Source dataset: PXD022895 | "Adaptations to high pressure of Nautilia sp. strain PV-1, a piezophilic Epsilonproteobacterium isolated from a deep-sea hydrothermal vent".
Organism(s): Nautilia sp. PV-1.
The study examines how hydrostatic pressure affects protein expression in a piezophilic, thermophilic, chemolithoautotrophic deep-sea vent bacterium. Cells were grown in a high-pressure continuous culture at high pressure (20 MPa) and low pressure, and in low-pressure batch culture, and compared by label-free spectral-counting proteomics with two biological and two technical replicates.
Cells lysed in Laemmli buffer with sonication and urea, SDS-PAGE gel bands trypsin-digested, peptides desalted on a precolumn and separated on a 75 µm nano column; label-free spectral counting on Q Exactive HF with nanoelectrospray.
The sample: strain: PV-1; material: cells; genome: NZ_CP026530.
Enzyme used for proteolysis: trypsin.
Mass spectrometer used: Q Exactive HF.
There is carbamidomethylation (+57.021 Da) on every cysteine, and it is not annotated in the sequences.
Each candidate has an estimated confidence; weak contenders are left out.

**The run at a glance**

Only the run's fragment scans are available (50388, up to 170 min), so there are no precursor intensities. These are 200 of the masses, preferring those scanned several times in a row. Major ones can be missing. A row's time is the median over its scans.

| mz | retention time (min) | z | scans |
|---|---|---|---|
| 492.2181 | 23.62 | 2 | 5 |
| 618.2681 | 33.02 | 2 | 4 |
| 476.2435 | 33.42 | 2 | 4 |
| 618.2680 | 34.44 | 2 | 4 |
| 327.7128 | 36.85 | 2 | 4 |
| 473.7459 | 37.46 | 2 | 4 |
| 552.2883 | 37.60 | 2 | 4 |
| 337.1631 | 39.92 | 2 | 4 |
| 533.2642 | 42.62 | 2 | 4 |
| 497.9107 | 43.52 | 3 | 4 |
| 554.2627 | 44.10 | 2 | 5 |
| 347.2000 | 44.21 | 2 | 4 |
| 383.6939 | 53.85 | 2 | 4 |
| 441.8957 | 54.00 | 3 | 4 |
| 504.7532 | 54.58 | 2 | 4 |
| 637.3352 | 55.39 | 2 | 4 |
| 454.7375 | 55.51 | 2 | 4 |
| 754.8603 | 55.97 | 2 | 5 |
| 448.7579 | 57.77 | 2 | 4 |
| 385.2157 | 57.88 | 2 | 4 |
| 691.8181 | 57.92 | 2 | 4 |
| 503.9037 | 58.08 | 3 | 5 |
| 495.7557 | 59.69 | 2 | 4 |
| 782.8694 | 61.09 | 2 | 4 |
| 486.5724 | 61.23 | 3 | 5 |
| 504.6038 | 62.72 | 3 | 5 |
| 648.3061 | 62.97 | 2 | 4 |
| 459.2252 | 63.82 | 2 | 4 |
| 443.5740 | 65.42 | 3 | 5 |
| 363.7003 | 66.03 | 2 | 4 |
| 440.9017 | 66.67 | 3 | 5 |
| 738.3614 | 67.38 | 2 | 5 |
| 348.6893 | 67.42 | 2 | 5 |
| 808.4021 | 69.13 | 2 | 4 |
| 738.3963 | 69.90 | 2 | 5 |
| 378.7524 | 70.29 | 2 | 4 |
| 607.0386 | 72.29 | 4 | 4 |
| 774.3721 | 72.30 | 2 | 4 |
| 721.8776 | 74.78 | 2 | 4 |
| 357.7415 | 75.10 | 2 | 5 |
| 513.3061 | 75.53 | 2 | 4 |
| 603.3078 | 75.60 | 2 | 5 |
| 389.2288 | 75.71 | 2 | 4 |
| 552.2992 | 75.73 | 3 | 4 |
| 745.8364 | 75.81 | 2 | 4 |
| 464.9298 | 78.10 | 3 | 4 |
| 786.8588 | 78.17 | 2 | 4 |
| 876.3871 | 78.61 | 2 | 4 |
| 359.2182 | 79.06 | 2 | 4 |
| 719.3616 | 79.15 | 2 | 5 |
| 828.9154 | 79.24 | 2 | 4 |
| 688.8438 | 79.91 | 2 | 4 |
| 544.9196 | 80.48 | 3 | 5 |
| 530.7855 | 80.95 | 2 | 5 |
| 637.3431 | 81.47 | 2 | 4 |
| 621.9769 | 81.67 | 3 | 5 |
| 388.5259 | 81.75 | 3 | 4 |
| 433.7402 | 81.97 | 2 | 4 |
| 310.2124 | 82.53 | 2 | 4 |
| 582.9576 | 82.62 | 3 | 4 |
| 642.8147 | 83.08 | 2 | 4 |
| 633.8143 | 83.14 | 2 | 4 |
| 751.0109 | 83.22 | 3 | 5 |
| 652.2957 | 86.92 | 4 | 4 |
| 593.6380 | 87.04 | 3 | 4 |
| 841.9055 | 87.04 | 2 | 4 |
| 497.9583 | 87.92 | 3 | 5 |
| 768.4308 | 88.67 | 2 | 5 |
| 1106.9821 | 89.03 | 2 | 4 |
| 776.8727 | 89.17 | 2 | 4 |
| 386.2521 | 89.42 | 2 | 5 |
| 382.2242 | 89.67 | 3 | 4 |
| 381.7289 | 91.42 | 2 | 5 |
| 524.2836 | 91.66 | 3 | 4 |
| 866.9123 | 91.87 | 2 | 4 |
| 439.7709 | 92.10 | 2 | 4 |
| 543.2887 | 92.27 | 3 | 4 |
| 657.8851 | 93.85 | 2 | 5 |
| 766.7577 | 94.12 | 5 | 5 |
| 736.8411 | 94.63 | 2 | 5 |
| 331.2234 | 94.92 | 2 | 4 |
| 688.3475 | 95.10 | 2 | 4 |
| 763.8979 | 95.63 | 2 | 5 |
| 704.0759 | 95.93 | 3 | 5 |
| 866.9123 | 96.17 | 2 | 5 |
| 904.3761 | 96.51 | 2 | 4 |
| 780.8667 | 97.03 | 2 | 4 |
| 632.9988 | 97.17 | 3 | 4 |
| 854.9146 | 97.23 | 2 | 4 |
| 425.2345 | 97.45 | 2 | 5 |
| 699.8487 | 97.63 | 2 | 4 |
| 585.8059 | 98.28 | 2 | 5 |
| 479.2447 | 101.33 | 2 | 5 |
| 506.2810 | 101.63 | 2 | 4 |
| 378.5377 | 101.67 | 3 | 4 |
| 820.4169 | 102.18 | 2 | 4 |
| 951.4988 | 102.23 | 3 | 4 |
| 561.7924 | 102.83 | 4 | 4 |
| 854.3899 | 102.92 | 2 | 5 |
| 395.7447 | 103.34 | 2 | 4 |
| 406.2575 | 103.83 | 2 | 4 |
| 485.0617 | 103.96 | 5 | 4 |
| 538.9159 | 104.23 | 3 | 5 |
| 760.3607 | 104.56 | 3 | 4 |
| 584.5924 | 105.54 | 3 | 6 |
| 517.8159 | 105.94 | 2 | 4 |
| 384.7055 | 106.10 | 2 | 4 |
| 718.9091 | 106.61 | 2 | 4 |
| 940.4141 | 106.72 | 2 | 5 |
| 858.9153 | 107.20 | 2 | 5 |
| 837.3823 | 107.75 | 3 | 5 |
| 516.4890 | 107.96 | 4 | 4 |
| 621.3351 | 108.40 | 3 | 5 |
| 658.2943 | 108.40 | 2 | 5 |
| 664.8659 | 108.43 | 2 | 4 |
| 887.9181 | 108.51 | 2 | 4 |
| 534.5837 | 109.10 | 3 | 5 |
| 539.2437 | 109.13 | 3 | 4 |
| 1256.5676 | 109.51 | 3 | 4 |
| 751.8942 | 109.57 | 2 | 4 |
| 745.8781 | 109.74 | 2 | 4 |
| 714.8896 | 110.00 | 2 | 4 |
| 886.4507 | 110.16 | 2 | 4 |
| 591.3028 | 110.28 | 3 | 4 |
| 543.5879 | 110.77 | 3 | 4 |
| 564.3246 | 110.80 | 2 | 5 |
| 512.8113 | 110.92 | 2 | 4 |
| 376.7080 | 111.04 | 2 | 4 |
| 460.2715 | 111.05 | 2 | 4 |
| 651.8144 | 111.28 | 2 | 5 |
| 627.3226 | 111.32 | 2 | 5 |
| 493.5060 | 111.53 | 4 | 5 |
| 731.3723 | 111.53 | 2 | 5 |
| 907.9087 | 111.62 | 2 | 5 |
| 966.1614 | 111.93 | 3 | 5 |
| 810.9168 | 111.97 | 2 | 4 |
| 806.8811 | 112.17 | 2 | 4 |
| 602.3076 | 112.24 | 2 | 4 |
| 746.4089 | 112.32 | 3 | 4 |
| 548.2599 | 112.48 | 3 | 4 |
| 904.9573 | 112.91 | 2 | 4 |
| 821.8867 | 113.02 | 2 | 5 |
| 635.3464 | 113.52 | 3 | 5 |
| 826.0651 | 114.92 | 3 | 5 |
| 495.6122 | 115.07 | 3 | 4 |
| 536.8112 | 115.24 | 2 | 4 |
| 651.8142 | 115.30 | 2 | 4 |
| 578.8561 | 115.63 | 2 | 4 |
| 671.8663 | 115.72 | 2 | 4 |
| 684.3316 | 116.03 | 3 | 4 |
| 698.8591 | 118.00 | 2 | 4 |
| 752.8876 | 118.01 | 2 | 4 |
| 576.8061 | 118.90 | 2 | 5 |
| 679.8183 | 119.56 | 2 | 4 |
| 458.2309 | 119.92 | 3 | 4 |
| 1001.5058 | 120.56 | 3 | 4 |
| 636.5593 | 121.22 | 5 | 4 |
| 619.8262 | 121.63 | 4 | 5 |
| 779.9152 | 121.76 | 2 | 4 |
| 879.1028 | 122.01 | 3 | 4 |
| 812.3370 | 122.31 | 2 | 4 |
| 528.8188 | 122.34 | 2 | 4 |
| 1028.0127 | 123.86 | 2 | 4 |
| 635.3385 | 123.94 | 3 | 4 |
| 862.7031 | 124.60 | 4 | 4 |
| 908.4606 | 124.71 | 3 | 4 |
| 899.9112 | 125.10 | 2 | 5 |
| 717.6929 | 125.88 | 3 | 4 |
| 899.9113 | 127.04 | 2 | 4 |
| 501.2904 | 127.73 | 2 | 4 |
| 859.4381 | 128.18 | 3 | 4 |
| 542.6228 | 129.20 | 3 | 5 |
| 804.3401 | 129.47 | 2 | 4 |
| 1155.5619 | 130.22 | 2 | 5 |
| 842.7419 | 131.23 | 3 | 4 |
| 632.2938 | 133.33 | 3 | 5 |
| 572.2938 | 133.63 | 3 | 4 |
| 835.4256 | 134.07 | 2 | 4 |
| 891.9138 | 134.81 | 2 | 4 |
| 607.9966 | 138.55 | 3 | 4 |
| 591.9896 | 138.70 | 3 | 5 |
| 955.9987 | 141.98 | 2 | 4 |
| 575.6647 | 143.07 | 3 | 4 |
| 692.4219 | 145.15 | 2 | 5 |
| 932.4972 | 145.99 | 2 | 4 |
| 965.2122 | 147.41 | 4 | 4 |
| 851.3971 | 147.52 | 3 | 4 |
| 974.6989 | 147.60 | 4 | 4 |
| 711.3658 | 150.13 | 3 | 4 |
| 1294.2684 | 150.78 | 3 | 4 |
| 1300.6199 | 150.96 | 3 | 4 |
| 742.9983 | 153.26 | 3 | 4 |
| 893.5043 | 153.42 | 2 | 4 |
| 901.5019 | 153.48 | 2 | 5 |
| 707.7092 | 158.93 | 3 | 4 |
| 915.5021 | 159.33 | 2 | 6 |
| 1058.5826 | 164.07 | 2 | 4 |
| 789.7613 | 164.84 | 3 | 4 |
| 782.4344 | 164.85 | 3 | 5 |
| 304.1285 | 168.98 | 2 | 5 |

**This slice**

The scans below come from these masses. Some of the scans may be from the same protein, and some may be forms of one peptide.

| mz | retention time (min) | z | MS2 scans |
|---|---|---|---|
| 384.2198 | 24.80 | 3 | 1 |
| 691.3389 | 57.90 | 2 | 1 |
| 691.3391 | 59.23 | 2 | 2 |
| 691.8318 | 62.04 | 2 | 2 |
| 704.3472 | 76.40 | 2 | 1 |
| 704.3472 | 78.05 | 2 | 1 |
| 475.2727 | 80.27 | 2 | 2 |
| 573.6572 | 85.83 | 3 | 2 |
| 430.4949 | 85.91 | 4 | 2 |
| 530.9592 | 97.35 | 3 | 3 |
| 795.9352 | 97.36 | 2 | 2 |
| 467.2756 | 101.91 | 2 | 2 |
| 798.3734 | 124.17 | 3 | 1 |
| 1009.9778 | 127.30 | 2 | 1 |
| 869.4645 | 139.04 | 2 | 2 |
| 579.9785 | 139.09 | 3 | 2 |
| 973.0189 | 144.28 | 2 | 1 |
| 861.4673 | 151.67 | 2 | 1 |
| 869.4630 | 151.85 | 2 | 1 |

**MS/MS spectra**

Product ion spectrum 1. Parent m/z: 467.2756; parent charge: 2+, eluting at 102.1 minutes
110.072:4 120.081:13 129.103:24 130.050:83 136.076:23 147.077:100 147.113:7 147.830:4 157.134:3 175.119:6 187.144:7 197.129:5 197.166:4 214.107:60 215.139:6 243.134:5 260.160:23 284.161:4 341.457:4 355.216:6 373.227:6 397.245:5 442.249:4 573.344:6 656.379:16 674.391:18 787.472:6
Candidate: KMLSLTLQ
Reliability: almost certain, 99%
From: Aconitate hydratase B (acnB, B9L6J0, Nautilia profundicola)
Fragment ions: 147.077 y1 | 260.160 y2 | 373.227 b3 | 573.344 b5 | 674.391 b6 | 787.472 b7 | 130.050 y1-NH3 | 243.134 y2-NH3 | 355.216 b3-H2O | 442.249 b4-H2O | 656.379 b6-H2O | 187.144 internal LT-CO | 197.129 internal LT-H2O | 215.139 internal LT

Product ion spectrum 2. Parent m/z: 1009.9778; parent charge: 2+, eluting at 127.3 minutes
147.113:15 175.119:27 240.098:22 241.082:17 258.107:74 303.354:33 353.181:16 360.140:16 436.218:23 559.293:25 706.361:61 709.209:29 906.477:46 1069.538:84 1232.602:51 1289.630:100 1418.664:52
Candidate: EQLTEEGYYSIFGQAGAR
Reliability: almost certain, 99%
From: Aconitate hydratase B (acnB, B9L6J0, Nautilia profundicola)
Fragment ions: 175.119 y1 | 559.293 y6 | 706.361 y7 | 906.477 y9 | 1069.538 y10 | 1232.602 y11 | 1289.630 y12 | 1418.664 y13 | 258.107 b2 | 240.098 b2-H2O | 241.082 b2-NH3 | 353.181 b3-H2O | 360.140 internal TEE

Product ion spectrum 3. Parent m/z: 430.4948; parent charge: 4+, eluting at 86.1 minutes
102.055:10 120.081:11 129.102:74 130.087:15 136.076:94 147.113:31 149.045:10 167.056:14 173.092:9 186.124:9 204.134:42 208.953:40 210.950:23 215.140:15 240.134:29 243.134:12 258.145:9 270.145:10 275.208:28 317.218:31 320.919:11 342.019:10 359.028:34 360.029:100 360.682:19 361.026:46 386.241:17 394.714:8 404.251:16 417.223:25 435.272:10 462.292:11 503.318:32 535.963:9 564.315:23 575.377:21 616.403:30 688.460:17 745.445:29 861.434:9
Candidate: IPTKEEYLEIVEKK
Reliability: almost certain, 99%
From: Aconitate hydratase B (acnB, B9L6J0, Nautilia profundicola)
Fragment ions: 147.113 y1 | 275.208 y2 | 404.251 y3 | 503.318 y4 | 616.403 y5 | 745.445 y6 | 535.963 y13+++ | 861.434 b7 | 129.102 y1-H2O | 130.087 y1-NH3 | 386.241 y3-H2O | 102.055 immonium E | 136.076 immonium Y

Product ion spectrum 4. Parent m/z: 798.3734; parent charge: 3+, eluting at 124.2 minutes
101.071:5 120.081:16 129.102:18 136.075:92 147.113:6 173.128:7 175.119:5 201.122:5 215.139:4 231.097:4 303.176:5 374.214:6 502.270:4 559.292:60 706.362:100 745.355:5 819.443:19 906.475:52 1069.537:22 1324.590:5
Against scan 2, this peptide measures about 374.16 Da heavier. Shared peaks include that scan's y1, y6, y7, y9 and y10.
Candidate: MDKEQLTEEGYYSIFGQAGAR
Reliability: almost certain, 99%
From: Aconitate hydratase B (acnB, B9L6J0, Nautilia profundicola)
Fragment ions: 175.119 y1 | 303.176 y3 | 374.214 y4 | 502.270 y5 | 559.292 y6 | 706.362 y7 | 819.443 y8 | 906.475 y9 | 1069.537 y10 | 745.355 b6 | 173.128 internal SI-CO | 201.122 internal SI | 215.139 internal LT | 231.097 internal TE | 101.071 immonium Q | 120.081 immonium F | 136.075 immonium Y

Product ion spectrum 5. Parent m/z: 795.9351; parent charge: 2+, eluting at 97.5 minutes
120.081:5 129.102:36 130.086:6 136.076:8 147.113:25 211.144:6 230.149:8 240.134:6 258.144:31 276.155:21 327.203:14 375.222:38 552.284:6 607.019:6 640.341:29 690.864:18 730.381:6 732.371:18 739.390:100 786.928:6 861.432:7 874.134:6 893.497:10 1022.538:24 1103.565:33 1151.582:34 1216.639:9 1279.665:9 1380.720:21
Compared with scan 3, this peptide measures about 128.09 Da lighter. Recurring here: that scan's b7 and y1. Moved by the same mass: that scan's y3 to 276.155 (y2 here), y4 to 375.222 (y3 here).
Candidate: IPTKEEYLEIVEK
Reliability: almost certain, 99%
From: Aconitate hydratase B (acnB, B9L6J0, Nautilia profundicola)
Fragment ions: 147.113 y1 | 276.155 y2 | 375.222 y3 | 893.497 y7 | 1022.538 y8 | 1151.582 y9 | 1279.665 y10 | 640.341 y10++ | 1380.720 y11 | 690.864 y11++ | 739.390 y12++ | 211.144 b2 | 861.432 b7 | 1103.565 b9 | 552.284 b9++ | 1216.639 b10 | 129.102 y1-H2O | 130.086 y1-NH3 | 258.144 y2-H2O | 730.381 y12-H2O++ | 786.928 parent-H2O++ | 230.149 internal TK | 327.203 internal PTK | 136.076 immonium Y

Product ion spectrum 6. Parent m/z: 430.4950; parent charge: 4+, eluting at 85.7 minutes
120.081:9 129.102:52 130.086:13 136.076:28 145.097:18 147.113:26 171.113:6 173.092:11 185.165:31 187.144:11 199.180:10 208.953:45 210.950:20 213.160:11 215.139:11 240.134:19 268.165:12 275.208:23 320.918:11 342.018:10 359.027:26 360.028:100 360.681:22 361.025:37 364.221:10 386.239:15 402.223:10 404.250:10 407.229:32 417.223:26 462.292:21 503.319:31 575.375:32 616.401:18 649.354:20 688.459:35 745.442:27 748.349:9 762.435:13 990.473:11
The same precursor as scan 3 and at about the same time. Shared peaks include scan 3's y1, y2, y3, y4, y5 and y6.
Candidate: IPTKEEYLEIVEKK
Reliability: highly likely, 90%
From: Aconitate hydratase B (acnB, B9L6J0, Nautilia profundicola)
Fragment ions: 147.113 y1 | 275.208 y2 | 404.250 y3 | 503.319 y4 | 616.401 y5 | 745.442 y6 | 402.223 y13++++ | 129.102 y1-H2O | 130.086 y1-NH3 | 386.239 y3-H2O | 364.221 y6-H2O++ | 649.354 b11-H2O++ | 748.349 internal PTKEEY | 136.076 immonium Y

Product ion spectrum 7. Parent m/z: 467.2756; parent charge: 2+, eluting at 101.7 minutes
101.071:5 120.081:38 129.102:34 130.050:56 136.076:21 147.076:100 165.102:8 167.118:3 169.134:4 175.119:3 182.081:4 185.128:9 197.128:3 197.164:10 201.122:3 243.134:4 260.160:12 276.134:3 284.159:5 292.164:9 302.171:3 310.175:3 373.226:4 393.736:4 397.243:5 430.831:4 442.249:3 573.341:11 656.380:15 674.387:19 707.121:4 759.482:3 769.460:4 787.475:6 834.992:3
The same precursor as scan 1 and at about the same time. Recurring here: that scan's b3, b5, b6, b7, y1 and y2.
Candidate: KMLSLTLQ
Reliability: almost certain, 99%
From: Aconitate hydratase B (acnB, B9L6J0, Nautilia profundicola)
Fragment ions: 147.076 y1 | 260.160 y2 | 373.226 b3 | 573.341 b5 | 674.387 b6 | 787.475 b7 | 130.050 y1-NH3 | 243.134 y2-NH3 | 442.249 b4-H2O | 656.380 b6-H2O | 769.460 b7-H2O | 759.482 a7 | 201.122 internal LS | 284.159 internal SLT-H2O | 302.171 internal SLT | 101.071 immonium Q

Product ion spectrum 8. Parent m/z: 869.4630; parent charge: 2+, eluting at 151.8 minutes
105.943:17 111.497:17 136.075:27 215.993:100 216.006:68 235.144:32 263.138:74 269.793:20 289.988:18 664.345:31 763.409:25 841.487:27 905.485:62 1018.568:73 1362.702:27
Candidate: VYLGSAELAAVTAM[Oxidation]LGR
Reliability: highly likely, 90%
From: Aconitate hydratase B (acnB, B9L6J0, Nautilia profundicola)
Fragment ions: 664.345 y6 | 763.409 y7 | 905.485 y9 | 1018.568 y10 | 1362.702 y14 | 263.138 b2 | 841.487 y9-CH4SO | 235.144 a2 | 136.075 immonium Y

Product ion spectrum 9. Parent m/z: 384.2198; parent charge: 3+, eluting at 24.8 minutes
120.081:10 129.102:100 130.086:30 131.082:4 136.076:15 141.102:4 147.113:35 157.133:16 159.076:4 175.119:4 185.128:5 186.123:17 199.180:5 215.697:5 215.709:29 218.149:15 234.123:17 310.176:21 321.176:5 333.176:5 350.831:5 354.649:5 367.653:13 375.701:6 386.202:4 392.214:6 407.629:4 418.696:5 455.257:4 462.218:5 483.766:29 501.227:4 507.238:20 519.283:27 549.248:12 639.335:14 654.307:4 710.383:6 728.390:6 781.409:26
Candidate: LAGKEDKVYK
Reliability: almost certain, 99%
From: Aconitate hydratase B (acnB, B9L6J0, Nautilia profundicola)
Fragment ions: 147.113 y1 | 310.176 y2 | 781.409 y6 | 455.257 y7++ | 483.766 y8++ | 519.283 y9++ | 185.128 b2 | 129.102 y1-H2O | 130.086 y1-NH3 | 392.214 y3-NH3 | 157.133 a2 | 386.202 internal AGKE | 136.076 immonium Y

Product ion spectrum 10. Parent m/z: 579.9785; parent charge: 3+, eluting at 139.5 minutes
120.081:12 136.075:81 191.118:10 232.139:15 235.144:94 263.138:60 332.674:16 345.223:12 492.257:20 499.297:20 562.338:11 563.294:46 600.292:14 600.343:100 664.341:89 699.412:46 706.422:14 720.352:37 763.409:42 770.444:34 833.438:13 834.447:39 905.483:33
The same neutral mass as scan 8, at another charge, but 12 min earlier. The peaks in common include scan 8's b2, y6, y7 and y9.
Candidate: VYLGSAELAAVTAM[Oxidation]LGR
Reliability: almost certain, 99%
From: Aconitate hydratase B (acnB, B9L6J0, Nautilia profundicola)
Fragment ions: 232.139 y2 | 345.223 y3 | 492.257 y4 | 563.294 y5 | 664.341 y6 | 332.674 y6++ | 763.409 y7 | 834.447 y8 | 905.483 y9 | 263.138 b2 | 720.352 b7 | 833.438 b8 | 499.297 y5-CH4SO | 600.343 y6-CH4SO | 699.412 y7-CH4SO | 770.444 y8-CH4SO | 235.144 a2 | 136.075 immonium Y

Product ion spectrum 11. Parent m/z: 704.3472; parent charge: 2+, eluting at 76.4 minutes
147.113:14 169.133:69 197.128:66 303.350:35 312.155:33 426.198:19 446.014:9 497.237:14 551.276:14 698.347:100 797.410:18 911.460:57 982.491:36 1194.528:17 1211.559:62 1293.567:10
Candidate: [Delta:H(2)C(2)]-VADNANVFSTSTR
Reliability: more likely than not, 80%
Close rivals: another sequence or form - less likely, 20%
From: Aconitate hydratase B (acnB, B9L6J0, Nautilia profundicola), if the peptide is right
Fragment ions: 551.276 y5 | 698.347 y6 | 797.410 y7 | 911.460 y8 | 982.491 y9 | 1211.559 y11 | 197.128 b2 | 312.155 b3 | 426.198 b4 | 497.237 b5 | 1194.528 y11-NH3 | 169.133 a2

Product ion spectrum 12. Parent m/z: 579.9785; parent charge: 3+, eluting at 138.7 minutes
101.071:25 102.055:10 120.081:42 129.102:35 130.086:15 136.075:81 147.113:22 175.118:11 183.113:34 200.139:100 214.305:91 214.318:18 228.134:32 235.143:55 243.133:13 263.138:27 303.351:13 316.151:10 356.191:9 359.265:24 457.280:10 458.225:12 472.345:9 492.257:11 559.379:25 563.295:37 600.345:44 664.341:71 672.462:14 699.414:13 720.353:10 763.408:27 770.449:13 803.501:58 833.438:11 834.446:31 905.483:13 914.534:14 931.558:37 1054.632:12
Same precursor as scan 10. The peaks in common include scan 10's b7, b8, y4, y5, y6, y7, y8 and y9.
Candidate: VYLGSAELAAVTAM[Oxidation]LGR
Reliability: almost certain, 99%
From: Aconitate hydratase B (acnB, B9L6J0, Nautilia profundicola)
Fragment ions: 175.118 y1 | 492.257 y4 | 563.295 y5 | 664.341 y6 | 763.408 y7 | 834.446 y8 | 905.483 y9 | 263.138 b2 | 720.353 b7 | 833.438 b8 | 600.345 y6-CH4SO | 699.414 y7-CH4SO | 770.449 y8-CH4SO | 235.143 a2 | 102.055 immonium E | 136.075 immonium Y

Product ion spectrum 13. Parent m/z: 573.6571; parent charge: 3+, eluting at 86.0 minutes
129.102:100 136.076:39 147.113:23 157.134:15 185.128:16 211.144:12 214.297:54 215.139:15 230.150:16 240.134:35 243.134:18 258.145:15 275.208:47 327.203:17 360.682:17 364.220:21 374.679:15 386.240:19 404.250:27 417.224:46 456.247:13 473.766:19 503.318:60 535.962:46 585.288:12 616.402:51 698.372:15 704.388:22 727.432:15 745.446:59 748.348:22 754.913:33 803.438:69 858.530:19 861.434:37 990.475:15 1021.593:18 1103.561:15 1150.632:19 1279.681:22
Same neutral mass as scan 3, at another charge and at about the same time. Shared peaks include that scan's b7, y1, y2, y3, y4, y5, y6 and y13+++.
Candidate: IPTKEEYLEIVEKK
Reliability: almost certain, 99%
From: Aconitate hydratase B (acnB, B9L6J0, Nautilia profundicola)
Fragment ions: 147.113 y1 | 275.208 y2 | 404.250 y3 | 503.318 y4 | 616.402 y5 | 745.446 y6 | 858.530 y7 | 1021.593 y8 | 1150.632 y9 | 1279.681 y10 | 704.388 y11++ | 754.913 y12++ | 803.438 y13++ | 535.962 y13+++ | 211.144 b2 | 698.372 b6 | 861.434 b7 | 1103.561 b9 | 129.102 y1-H2O | 386.240 y3-H2O | 727.432 y6-H2O | 364.220 y6-H2O++ | 215.139 internal LE-CO | 230.150 internal TK | 240.134 internal KE-H2O | 243.134 internal LE | 258.145 internal KE | 327.203 internal PTK | 456.247 internal PTKE | 585.288 internal PTKEE | 748.348 internal PTKEEY | 136.076 immonium Y

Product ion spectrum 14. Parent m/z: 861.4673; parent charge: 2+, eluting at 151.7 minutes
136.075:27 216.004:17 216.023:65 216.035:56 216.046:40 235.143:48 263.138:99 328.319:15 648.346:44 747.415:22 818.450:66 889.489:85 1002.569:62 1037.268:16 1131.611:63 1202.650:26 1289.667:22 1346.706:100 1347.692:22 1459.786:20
Against scan 8, this peptide measures about 15.99 Da lighter. The peaks in common include scan 8's b2. Moved by the same mass: scan 8's y6 to 648.346, y7 to 747.415, y9 to 889.489, y10 to 1002.569, y14 to 1346.706.
Candidate: VYLGSAELAAVTAMLGR
Reliability: almost certain, 99%
From: Aconitate hydratase B (acnB, B9L6J0, Nautilia profundicola)
Fragment ions: 648.346 y6 | 747.415 y7 | 818.450 y8 | 889.489 y9 | 1002.569 y10 | 1131.611 y11 | 1202.650 y12 | 1346.706 y14 | 1459.786 y15 | 263.138 b2 | 235.143 a2 | 136.075 immonium Y

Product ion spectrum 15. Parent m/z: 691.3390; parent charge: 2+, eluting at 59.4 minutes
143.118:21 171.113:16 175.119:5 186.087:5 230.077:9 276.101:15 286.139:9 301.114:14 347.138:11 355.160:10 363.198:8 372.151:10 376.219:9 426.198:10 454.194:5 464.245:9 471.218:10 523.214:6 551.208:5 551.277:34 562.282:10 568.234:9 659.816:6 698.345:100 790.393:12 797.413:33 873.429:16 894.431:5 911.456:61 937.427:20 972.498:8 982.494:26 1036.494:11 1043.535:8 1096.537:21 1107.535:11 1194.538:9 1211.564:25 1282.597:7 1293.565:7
Candidate: VADNANVFSTSTR
Reliability: almost certain, 99%
From: Aconitate hydratase B (acnB, B9L6J0, Nautilia profundicola)
Fragment ions: 175.119 y1 | 363.198 y3 | 464.245 y4 | 551.277 y5 | 698.345 y6 | 797.413 y7 | 911.456 y8 | 982.494 y9 | 1096.537 y10 | 1211.564 y11 | 1282.597 y12 | 171.113 b2 | 286.139 b3 | 471.218 b5 | 894.431 y8-NH3 | 1194.538 y11-NH3 | 454.194 b5-NH3 | 568.234 b6-NH3 | 143.118 a2 | 186.087 internal NA | 230.077 internal DN | 301.114 internal ADN | 372.151 internal ADNA
Probable second peptide in the scan: GAM[Oxidation]AVM[Oxidation]DIADSAAK, charge 2, m/z 691.82; its peaks: 276.101 b3 | 347.138 b4 | 376.219 y4 | 562.282 y6 | 790.393 y8 | 937.427 y9 | 1036.494 y10 | 1107.535 y11

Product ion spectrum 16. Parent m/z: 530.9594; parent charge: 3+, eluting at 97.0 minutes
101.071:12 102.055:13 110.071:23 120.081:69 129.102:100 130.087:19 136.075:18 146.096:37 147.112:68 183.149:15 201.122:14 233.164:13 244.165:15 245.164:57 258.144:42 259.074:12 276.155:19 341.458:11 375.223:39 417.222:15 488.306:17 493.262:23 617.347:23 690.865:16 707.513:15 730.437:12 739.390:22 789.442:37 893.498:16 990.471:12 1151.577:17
The same neutral mass as scan 5, at another charge. Shared peaks include that scan's y1, y2, y3, y7, y9, y11++ and y12++.
Candidate: IPTKEEYLEIVEK
Reliability: almost certain, 99%
From: Aconitate hydratase B (acnB, B9L6J0, Nautilia profundicola)
Fragment ions: 147.112 y1 | 276.155 y2 | 375.223 y3 | 488.306 y4 | 617.347 y5 | 730.437 y6 | 893.498 y7 | 1151.577 y9 | 690.865 y11++ | 739.390 y12++ | 493.262 y12+++ | 129.102 y1-H2O | 130.087 y1-NH3 | 258.144 y2-H2O | 183.149 a2 | 102.055 immonium E | 136.075 immonium Y

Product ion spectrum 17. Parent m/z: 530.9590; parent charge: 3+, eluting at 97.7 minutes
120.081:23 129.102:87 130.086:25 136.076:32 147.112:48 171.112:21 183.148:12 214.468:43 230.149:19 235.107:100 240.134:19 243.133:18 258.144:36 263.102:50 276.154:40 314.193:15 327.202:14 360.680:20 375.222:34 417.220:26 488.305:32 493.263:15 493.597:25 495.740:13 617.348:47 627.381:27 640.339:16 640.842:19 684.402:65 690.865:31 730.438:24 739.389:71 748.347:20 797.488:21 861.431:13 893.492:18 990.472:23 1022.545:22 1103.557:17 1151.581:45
Same neutral mass as scan 5, at another charge and at about the same time. The peaks in common include scan 5's y2, y3, y7, y8, y9, y10++, y11++ and y12++.
Candidate: IPTKEEYLEIVEK
Reliability: almost certain, 99%
From: Aconitate hydratase B (acnB, B9L6J0, Nautilia profundicola)
Fragment ions: 147.112 y1 | 276.154 y2 | 375.222 y3 | 488.305 y4 | 617.348 y5 | 730.438 y6 | 893.492 y7 | 1022.545 y8 | 1151.581 y9 | 640.339 y10++ | 690.865 y11++ | 739.389 y12++ | 493.263 y12+++ | 861.431 b7 | 1103.557 b9 | 129.102 y1-H2O | 130.086 y1-NH3 | 258.144 y2-H2O | 183.148 a2 | 230.149 internal TK | 243.133 internal LE | 327.202 internal PTK | 748.347 internal PTKEEY | 136.076 immonium Y | 493.597 y12+++ iso1 | 640.842 y10++ iso1

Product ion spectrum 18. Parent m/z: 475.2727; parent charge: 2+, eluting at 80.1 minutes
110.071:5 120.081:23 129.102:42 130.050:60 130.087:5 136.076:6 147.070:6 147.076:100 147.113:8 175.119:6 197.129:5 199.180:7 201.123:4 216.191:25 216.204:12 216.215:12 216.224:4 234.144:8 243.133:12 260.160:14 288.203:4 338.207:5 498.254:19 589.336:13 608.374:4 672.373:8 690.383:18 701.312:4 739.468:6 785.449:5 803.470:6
Relative to scan 1, this peptide measures about 15.99 Da heavier. Shared peaks include scan 1's y1 and y2. Shifted by that mass: scan 1's b5 to 589.336, b6 to 690.383, b7 to 803.470.
Candidate: KM[Oxidation]LSLTLQ
Reliability: highly likely, 90%
From: Aconitate hydratase B (acnB, B9L6J0, Nautilia profundicola)
Fragment ions: 147.076 y1 | 260.160 y2 | 589.336 b5 | 690.383 b6 | 803.470 b7 | 130.050 y1-NH3 | 243.133 y2-NH3 | 672.373 b6-H2O | 739.468 b7-CH4SO | 201.123 internal LS

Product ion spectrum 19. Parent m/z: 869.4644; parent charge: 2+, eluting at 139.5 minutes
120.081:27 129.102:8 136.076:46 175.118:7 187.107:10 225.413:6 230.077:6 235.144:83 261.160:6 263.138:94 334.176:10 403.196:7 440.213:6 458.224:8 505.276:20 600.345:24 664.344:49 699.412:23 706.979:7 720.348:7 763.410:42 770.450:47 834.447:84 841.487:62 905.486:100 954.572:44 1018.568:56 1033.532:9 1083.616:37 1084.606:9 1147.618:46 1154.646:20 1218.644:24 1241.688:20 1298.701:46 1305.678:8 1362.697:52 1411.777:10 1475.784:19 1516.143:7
The same neutral mass as scan 10, in a different charge state and at about the same time. Shared peaks include that scan's b2, b7, y6, y7, y8 and y9.
Candidate: VYLGSAELAAVTAM[Oxidation]LGR
Reliability: almost certain, 99%
From: Aconitate hydratase B (acnB, B9L6J0, Nautilia profundicola)
Fragment ions: 175.118 y1 | 664.344 y6 | 763.410 y7 | 834.447 y8 | 905.486 y9 | 1018.568 y10 | 1147.618 y11 | 1218.644 y12 | 1305.678 y13 | 1362.697 y14 | 1475.784 y15 | 263.138 b2 | 720.348 b7 | 600.345 y6-CH4SO | 699.412 y7-CH4SO | 770.450 y8-CH4SO | 841.487 y9-CH4SO | 954.572 y10-CH4SO | 1083.616 y11-CH4SO | 1154.646 y12-CH4SO | 1241.688 y13-CH4SO | 1298.701 y14-CH4SO | 1411.777 y15-CH4SO | 235.144 a2 | 334.176 internal YLG | 136.076 immonium Y

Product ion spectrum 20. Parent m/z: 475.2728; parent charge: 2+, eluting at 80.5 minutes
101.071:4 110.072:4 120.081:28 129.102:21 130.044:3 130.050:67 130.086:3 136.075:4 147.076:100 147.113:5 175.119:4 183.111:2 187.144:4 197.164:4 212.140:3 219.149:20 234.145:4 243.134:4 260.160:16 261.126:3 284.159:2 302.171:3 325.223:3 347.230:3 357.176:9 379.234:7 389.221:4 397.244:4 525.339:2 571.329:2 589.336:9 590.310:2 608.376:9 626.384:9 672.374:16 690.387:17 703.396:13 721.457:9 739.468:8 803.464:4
Same precursor as scan 18 and at about the same time. Shared peaks include scan 18's b5, b6, b7, y1 and y2.
Candidate: KM[Oxidation]LSLTLQ
Reliability: almost certain, 99%
From: Aconitate hydratase B (acnB, B9L6J0, Nautilia profundicola)
Fragment ions: 147.076 y1 | 260.160 y2 | 389.221 b3 | 589.336 b5 | 690.387 b6 | 803.464 b7 | 130.050 y1-NH3 | 243.134 y2-NH3 | 212.140 b2-CH4SO | 325.223 b3-CH4SO | 525.339 b5-CH4SO | 571.329 b5-H2O | 626.384 b6-CH4SO | 672.374 b6-H2O | 739.468 b7-CH4SO | 261.126 internal M[Oxidation]L | 284.159 internal SLT-H2O | 302.171 internal SLT | 101.071 immonium Q

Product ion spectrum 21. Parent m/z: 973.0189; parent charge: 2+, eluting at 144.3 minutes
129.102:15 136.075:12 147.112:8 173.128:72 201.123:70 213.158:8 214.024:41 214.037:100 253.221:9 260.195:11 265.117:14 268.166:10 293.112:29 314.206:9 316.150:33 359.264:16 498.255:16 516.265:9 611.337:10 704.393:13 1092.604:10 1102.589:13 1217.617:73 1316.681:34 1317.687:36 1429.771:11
Candidate: not identified

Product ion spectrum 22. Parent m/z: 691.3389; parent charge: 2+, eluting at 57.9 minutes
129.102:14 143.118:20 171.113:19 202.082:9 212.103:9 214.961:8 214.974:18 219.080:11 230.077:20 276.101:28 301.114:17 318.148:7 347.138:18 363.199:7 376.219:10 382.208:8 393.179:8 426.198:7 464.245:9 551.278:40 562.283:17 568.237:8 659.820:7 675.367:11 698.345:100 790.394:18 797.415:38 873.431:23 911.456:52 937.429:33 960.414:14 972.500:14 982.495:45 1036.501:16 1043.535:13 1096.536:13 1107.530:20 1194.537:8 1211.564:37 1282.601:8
The same precursor as scan 15. Recurring here: scan 15's y5, y6, y7, y8, y9, y10, y11 and y12.
Candidate: VADNANVFSTSTR
Reliability: almost certain, 99%
From: Aconitate hydratase B (acnB, B9L6J0, Nautilia profundicola)
Fragment ions: 363.199 y3 | 464.245 y4 | 551.278 y5 | 698.345 y6 | 797.415 y7 | 911.456 y8 | 982.495 y9 | 1096.536 y10 | 1211.564 y11 | 1282.601 y12 | 171.113 b2 | 1194.537 y11-NH3 | 568.237 b6-NH3 | 143.118 a2 | 202.082 internal DN-CO | 230.077 internal DN | 301.114 internal ADN
Probable second peptide in the scan: GAM[Oxidation]AVM[Oxidation]DIADSAAK, charge 2, m/z 691.82; its peaks: 276.101 b3 | 347.138 b4 | 376.219 y4 | 562.283 y6 | 675.367 y7 | 790.394 y8 | 937.429 y9 | 1036.501 y10 | 1107.530 y11

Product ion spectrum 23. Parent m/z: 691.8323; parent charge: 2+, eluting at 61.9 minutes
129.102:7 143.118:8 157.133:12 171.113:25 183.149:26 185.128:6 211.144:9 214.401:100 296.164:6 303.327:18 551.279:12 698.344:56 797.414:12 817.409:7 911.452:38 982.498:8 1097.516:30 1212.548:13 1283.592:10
Relative to scan 15, the neutral mass is about 0.99 Da heavier. Shared peaks include that scan's b2, y5, y6, y7, y8 and y9. Moved by the same mass: scan 15's y10 to 1097.516, y11 to 1212.548, y12 to 1283.592.
Candidate: VADN[Deamidated]ANVFSTSTR
Reliability: almost certain, 98%
From: Aconitate hydratase B (acnB, B9L6J0, Nautilia profundicola)
Fragment ions: 551.279 y5 | 698.344 y6 | 797.414 y7 | 911.452 y8 | 982.498 y9 | 1097.516 y10 | 1212.548 y11 | 1283.592 y12 | 171.113 b2 | 143.118 a2

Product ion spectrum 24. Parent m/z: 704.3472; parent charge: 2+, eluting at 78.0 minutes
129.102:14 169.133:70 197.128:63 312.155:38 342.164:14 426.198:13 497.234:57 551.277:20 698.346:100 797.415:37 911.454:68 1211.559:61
Against scan 15, this peptide measures about 26.02 Da heavier. The peaks in common include that scan's y5, y6, y7, y8 and y11. Moved by the same mass: that scan's b2 to 197.128, b3 to 312.155, b5 to 497.234.
Candidate: [Delta:H(2)C(2)]-VADNANVFSTSTR
Reliability: highly likely, 90%
From: Aconitate hydratase B (acnB, B9L6J0, Nautilia profundicola)
Fragment ions: 551.277 y5 | 698.346 y6 | 797.415 y7 | 911.454 y8 | 1211.559 y11 | 197.128 b2 | 312.155 b3 | 426.198 b4 | 497.234 b5 | 169.133 a2

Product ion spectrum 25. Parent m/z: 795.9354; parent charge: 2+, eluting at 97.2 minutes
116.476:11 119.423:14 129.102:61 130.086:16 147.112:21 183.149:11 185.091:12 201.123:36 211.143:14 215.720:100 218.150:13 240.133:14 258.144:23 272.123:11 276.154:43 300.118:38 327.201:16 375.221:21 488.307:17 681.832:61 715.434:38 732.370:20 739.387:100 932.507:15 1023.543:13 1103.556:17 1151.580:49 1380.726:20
Same neutral mass as scan 16, in a different charge state and at about the same time. Shared peaks include scan 16's y1, y2, y3, y4, y9 and y12++.
Candidate: IPTKEEYLEIVEK
Reliability: almost certain, 99%
From: Aconitate hydratase B (acnB, B9L6J0, Nautilia profundicola)
Fragment ions: 147.112 y1 | 276.154 y2 | 375.221 y3 | 488.307 y4 | 1151.580 y9 | 1380.726 y11 | 739.387 y12++ | 211.143 b2 | 1103.556 b9 | 129.102 y1-H2O | 130.086 y1-NH3 | 258.144 y2-H2O | 183.149 a2 | 327.201 internal PTK

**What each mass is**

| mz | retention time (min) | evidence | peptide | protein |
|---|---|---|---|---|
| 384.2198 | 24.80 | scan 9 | LAGKEDKVYK | acnB |
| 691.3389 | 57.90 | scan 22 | VADNANVFSTSTR | acnB |
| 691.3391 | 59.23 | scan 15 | VADNANVFSTSTR | acnB |
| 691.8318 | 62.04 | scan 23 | VADN[Deamidated]ANVFSTSTR | acnB |
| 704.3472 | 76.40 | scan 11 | [Delta:H(2)C(2)]-VADNANVFSTSTR (uncertain) | acnB, if the peptide is right |
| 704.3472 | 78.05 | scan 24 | [Delta:H(2)C(2)]-VADNANVFSTSTR | acnB |
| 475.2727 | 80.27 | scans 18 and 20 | KM[Oxidation]LSLTLQ | acnB |
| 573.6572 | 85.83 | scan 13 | IPTKEEYLEIVEKK | acnB |
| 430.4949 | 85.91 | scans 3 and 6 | IPTKEEYLEIVEKK | acnB |
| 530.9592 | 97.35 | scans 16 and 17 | IPTKEEYLEIVEK | acnB |
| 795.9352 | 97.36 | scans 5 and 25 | IPTKEEYLEIVEK | acnB |
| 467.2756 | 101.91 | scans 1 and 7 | KMLSLTLQ | acnB |
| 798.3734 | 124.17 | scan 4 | MDKEQLTEEGYYSIFGQAGAR | acnB |
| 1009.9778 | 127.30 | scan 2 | EQLTEEGYYSIFGQAGAR | acnB |
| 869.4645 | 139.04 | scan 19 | VYLGSAELAAVTAM[Oxidation]LGR | acnB |
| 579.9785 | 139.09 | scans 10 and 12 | VYLGSAELAAVTAM[Oxidation]LGR | acnB |
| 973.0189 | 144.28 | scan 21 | unknown | - |
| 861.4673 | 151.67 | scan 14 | VYLGSAELAAVTAMLGR | acnB |
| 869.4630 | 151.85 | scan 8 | VYLGSAELAAVTAM[Oxidation]LGR | acnB |

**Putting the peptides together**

- Scans 1, 2, 3, 4, 5, 6, 7, 8, 9, 10, 12, 13, 14, 15, 16, 17, 18, 19, 20, 22, 23, 24 and 25: 8 peptides of Aconitate hydratase B (acnB, B9L6J0, Nautilia profundicola). These scans cover residues 743-763, 779-791, 803-843 and 857-864 of its 864 residues. Scan 11 may belong here too.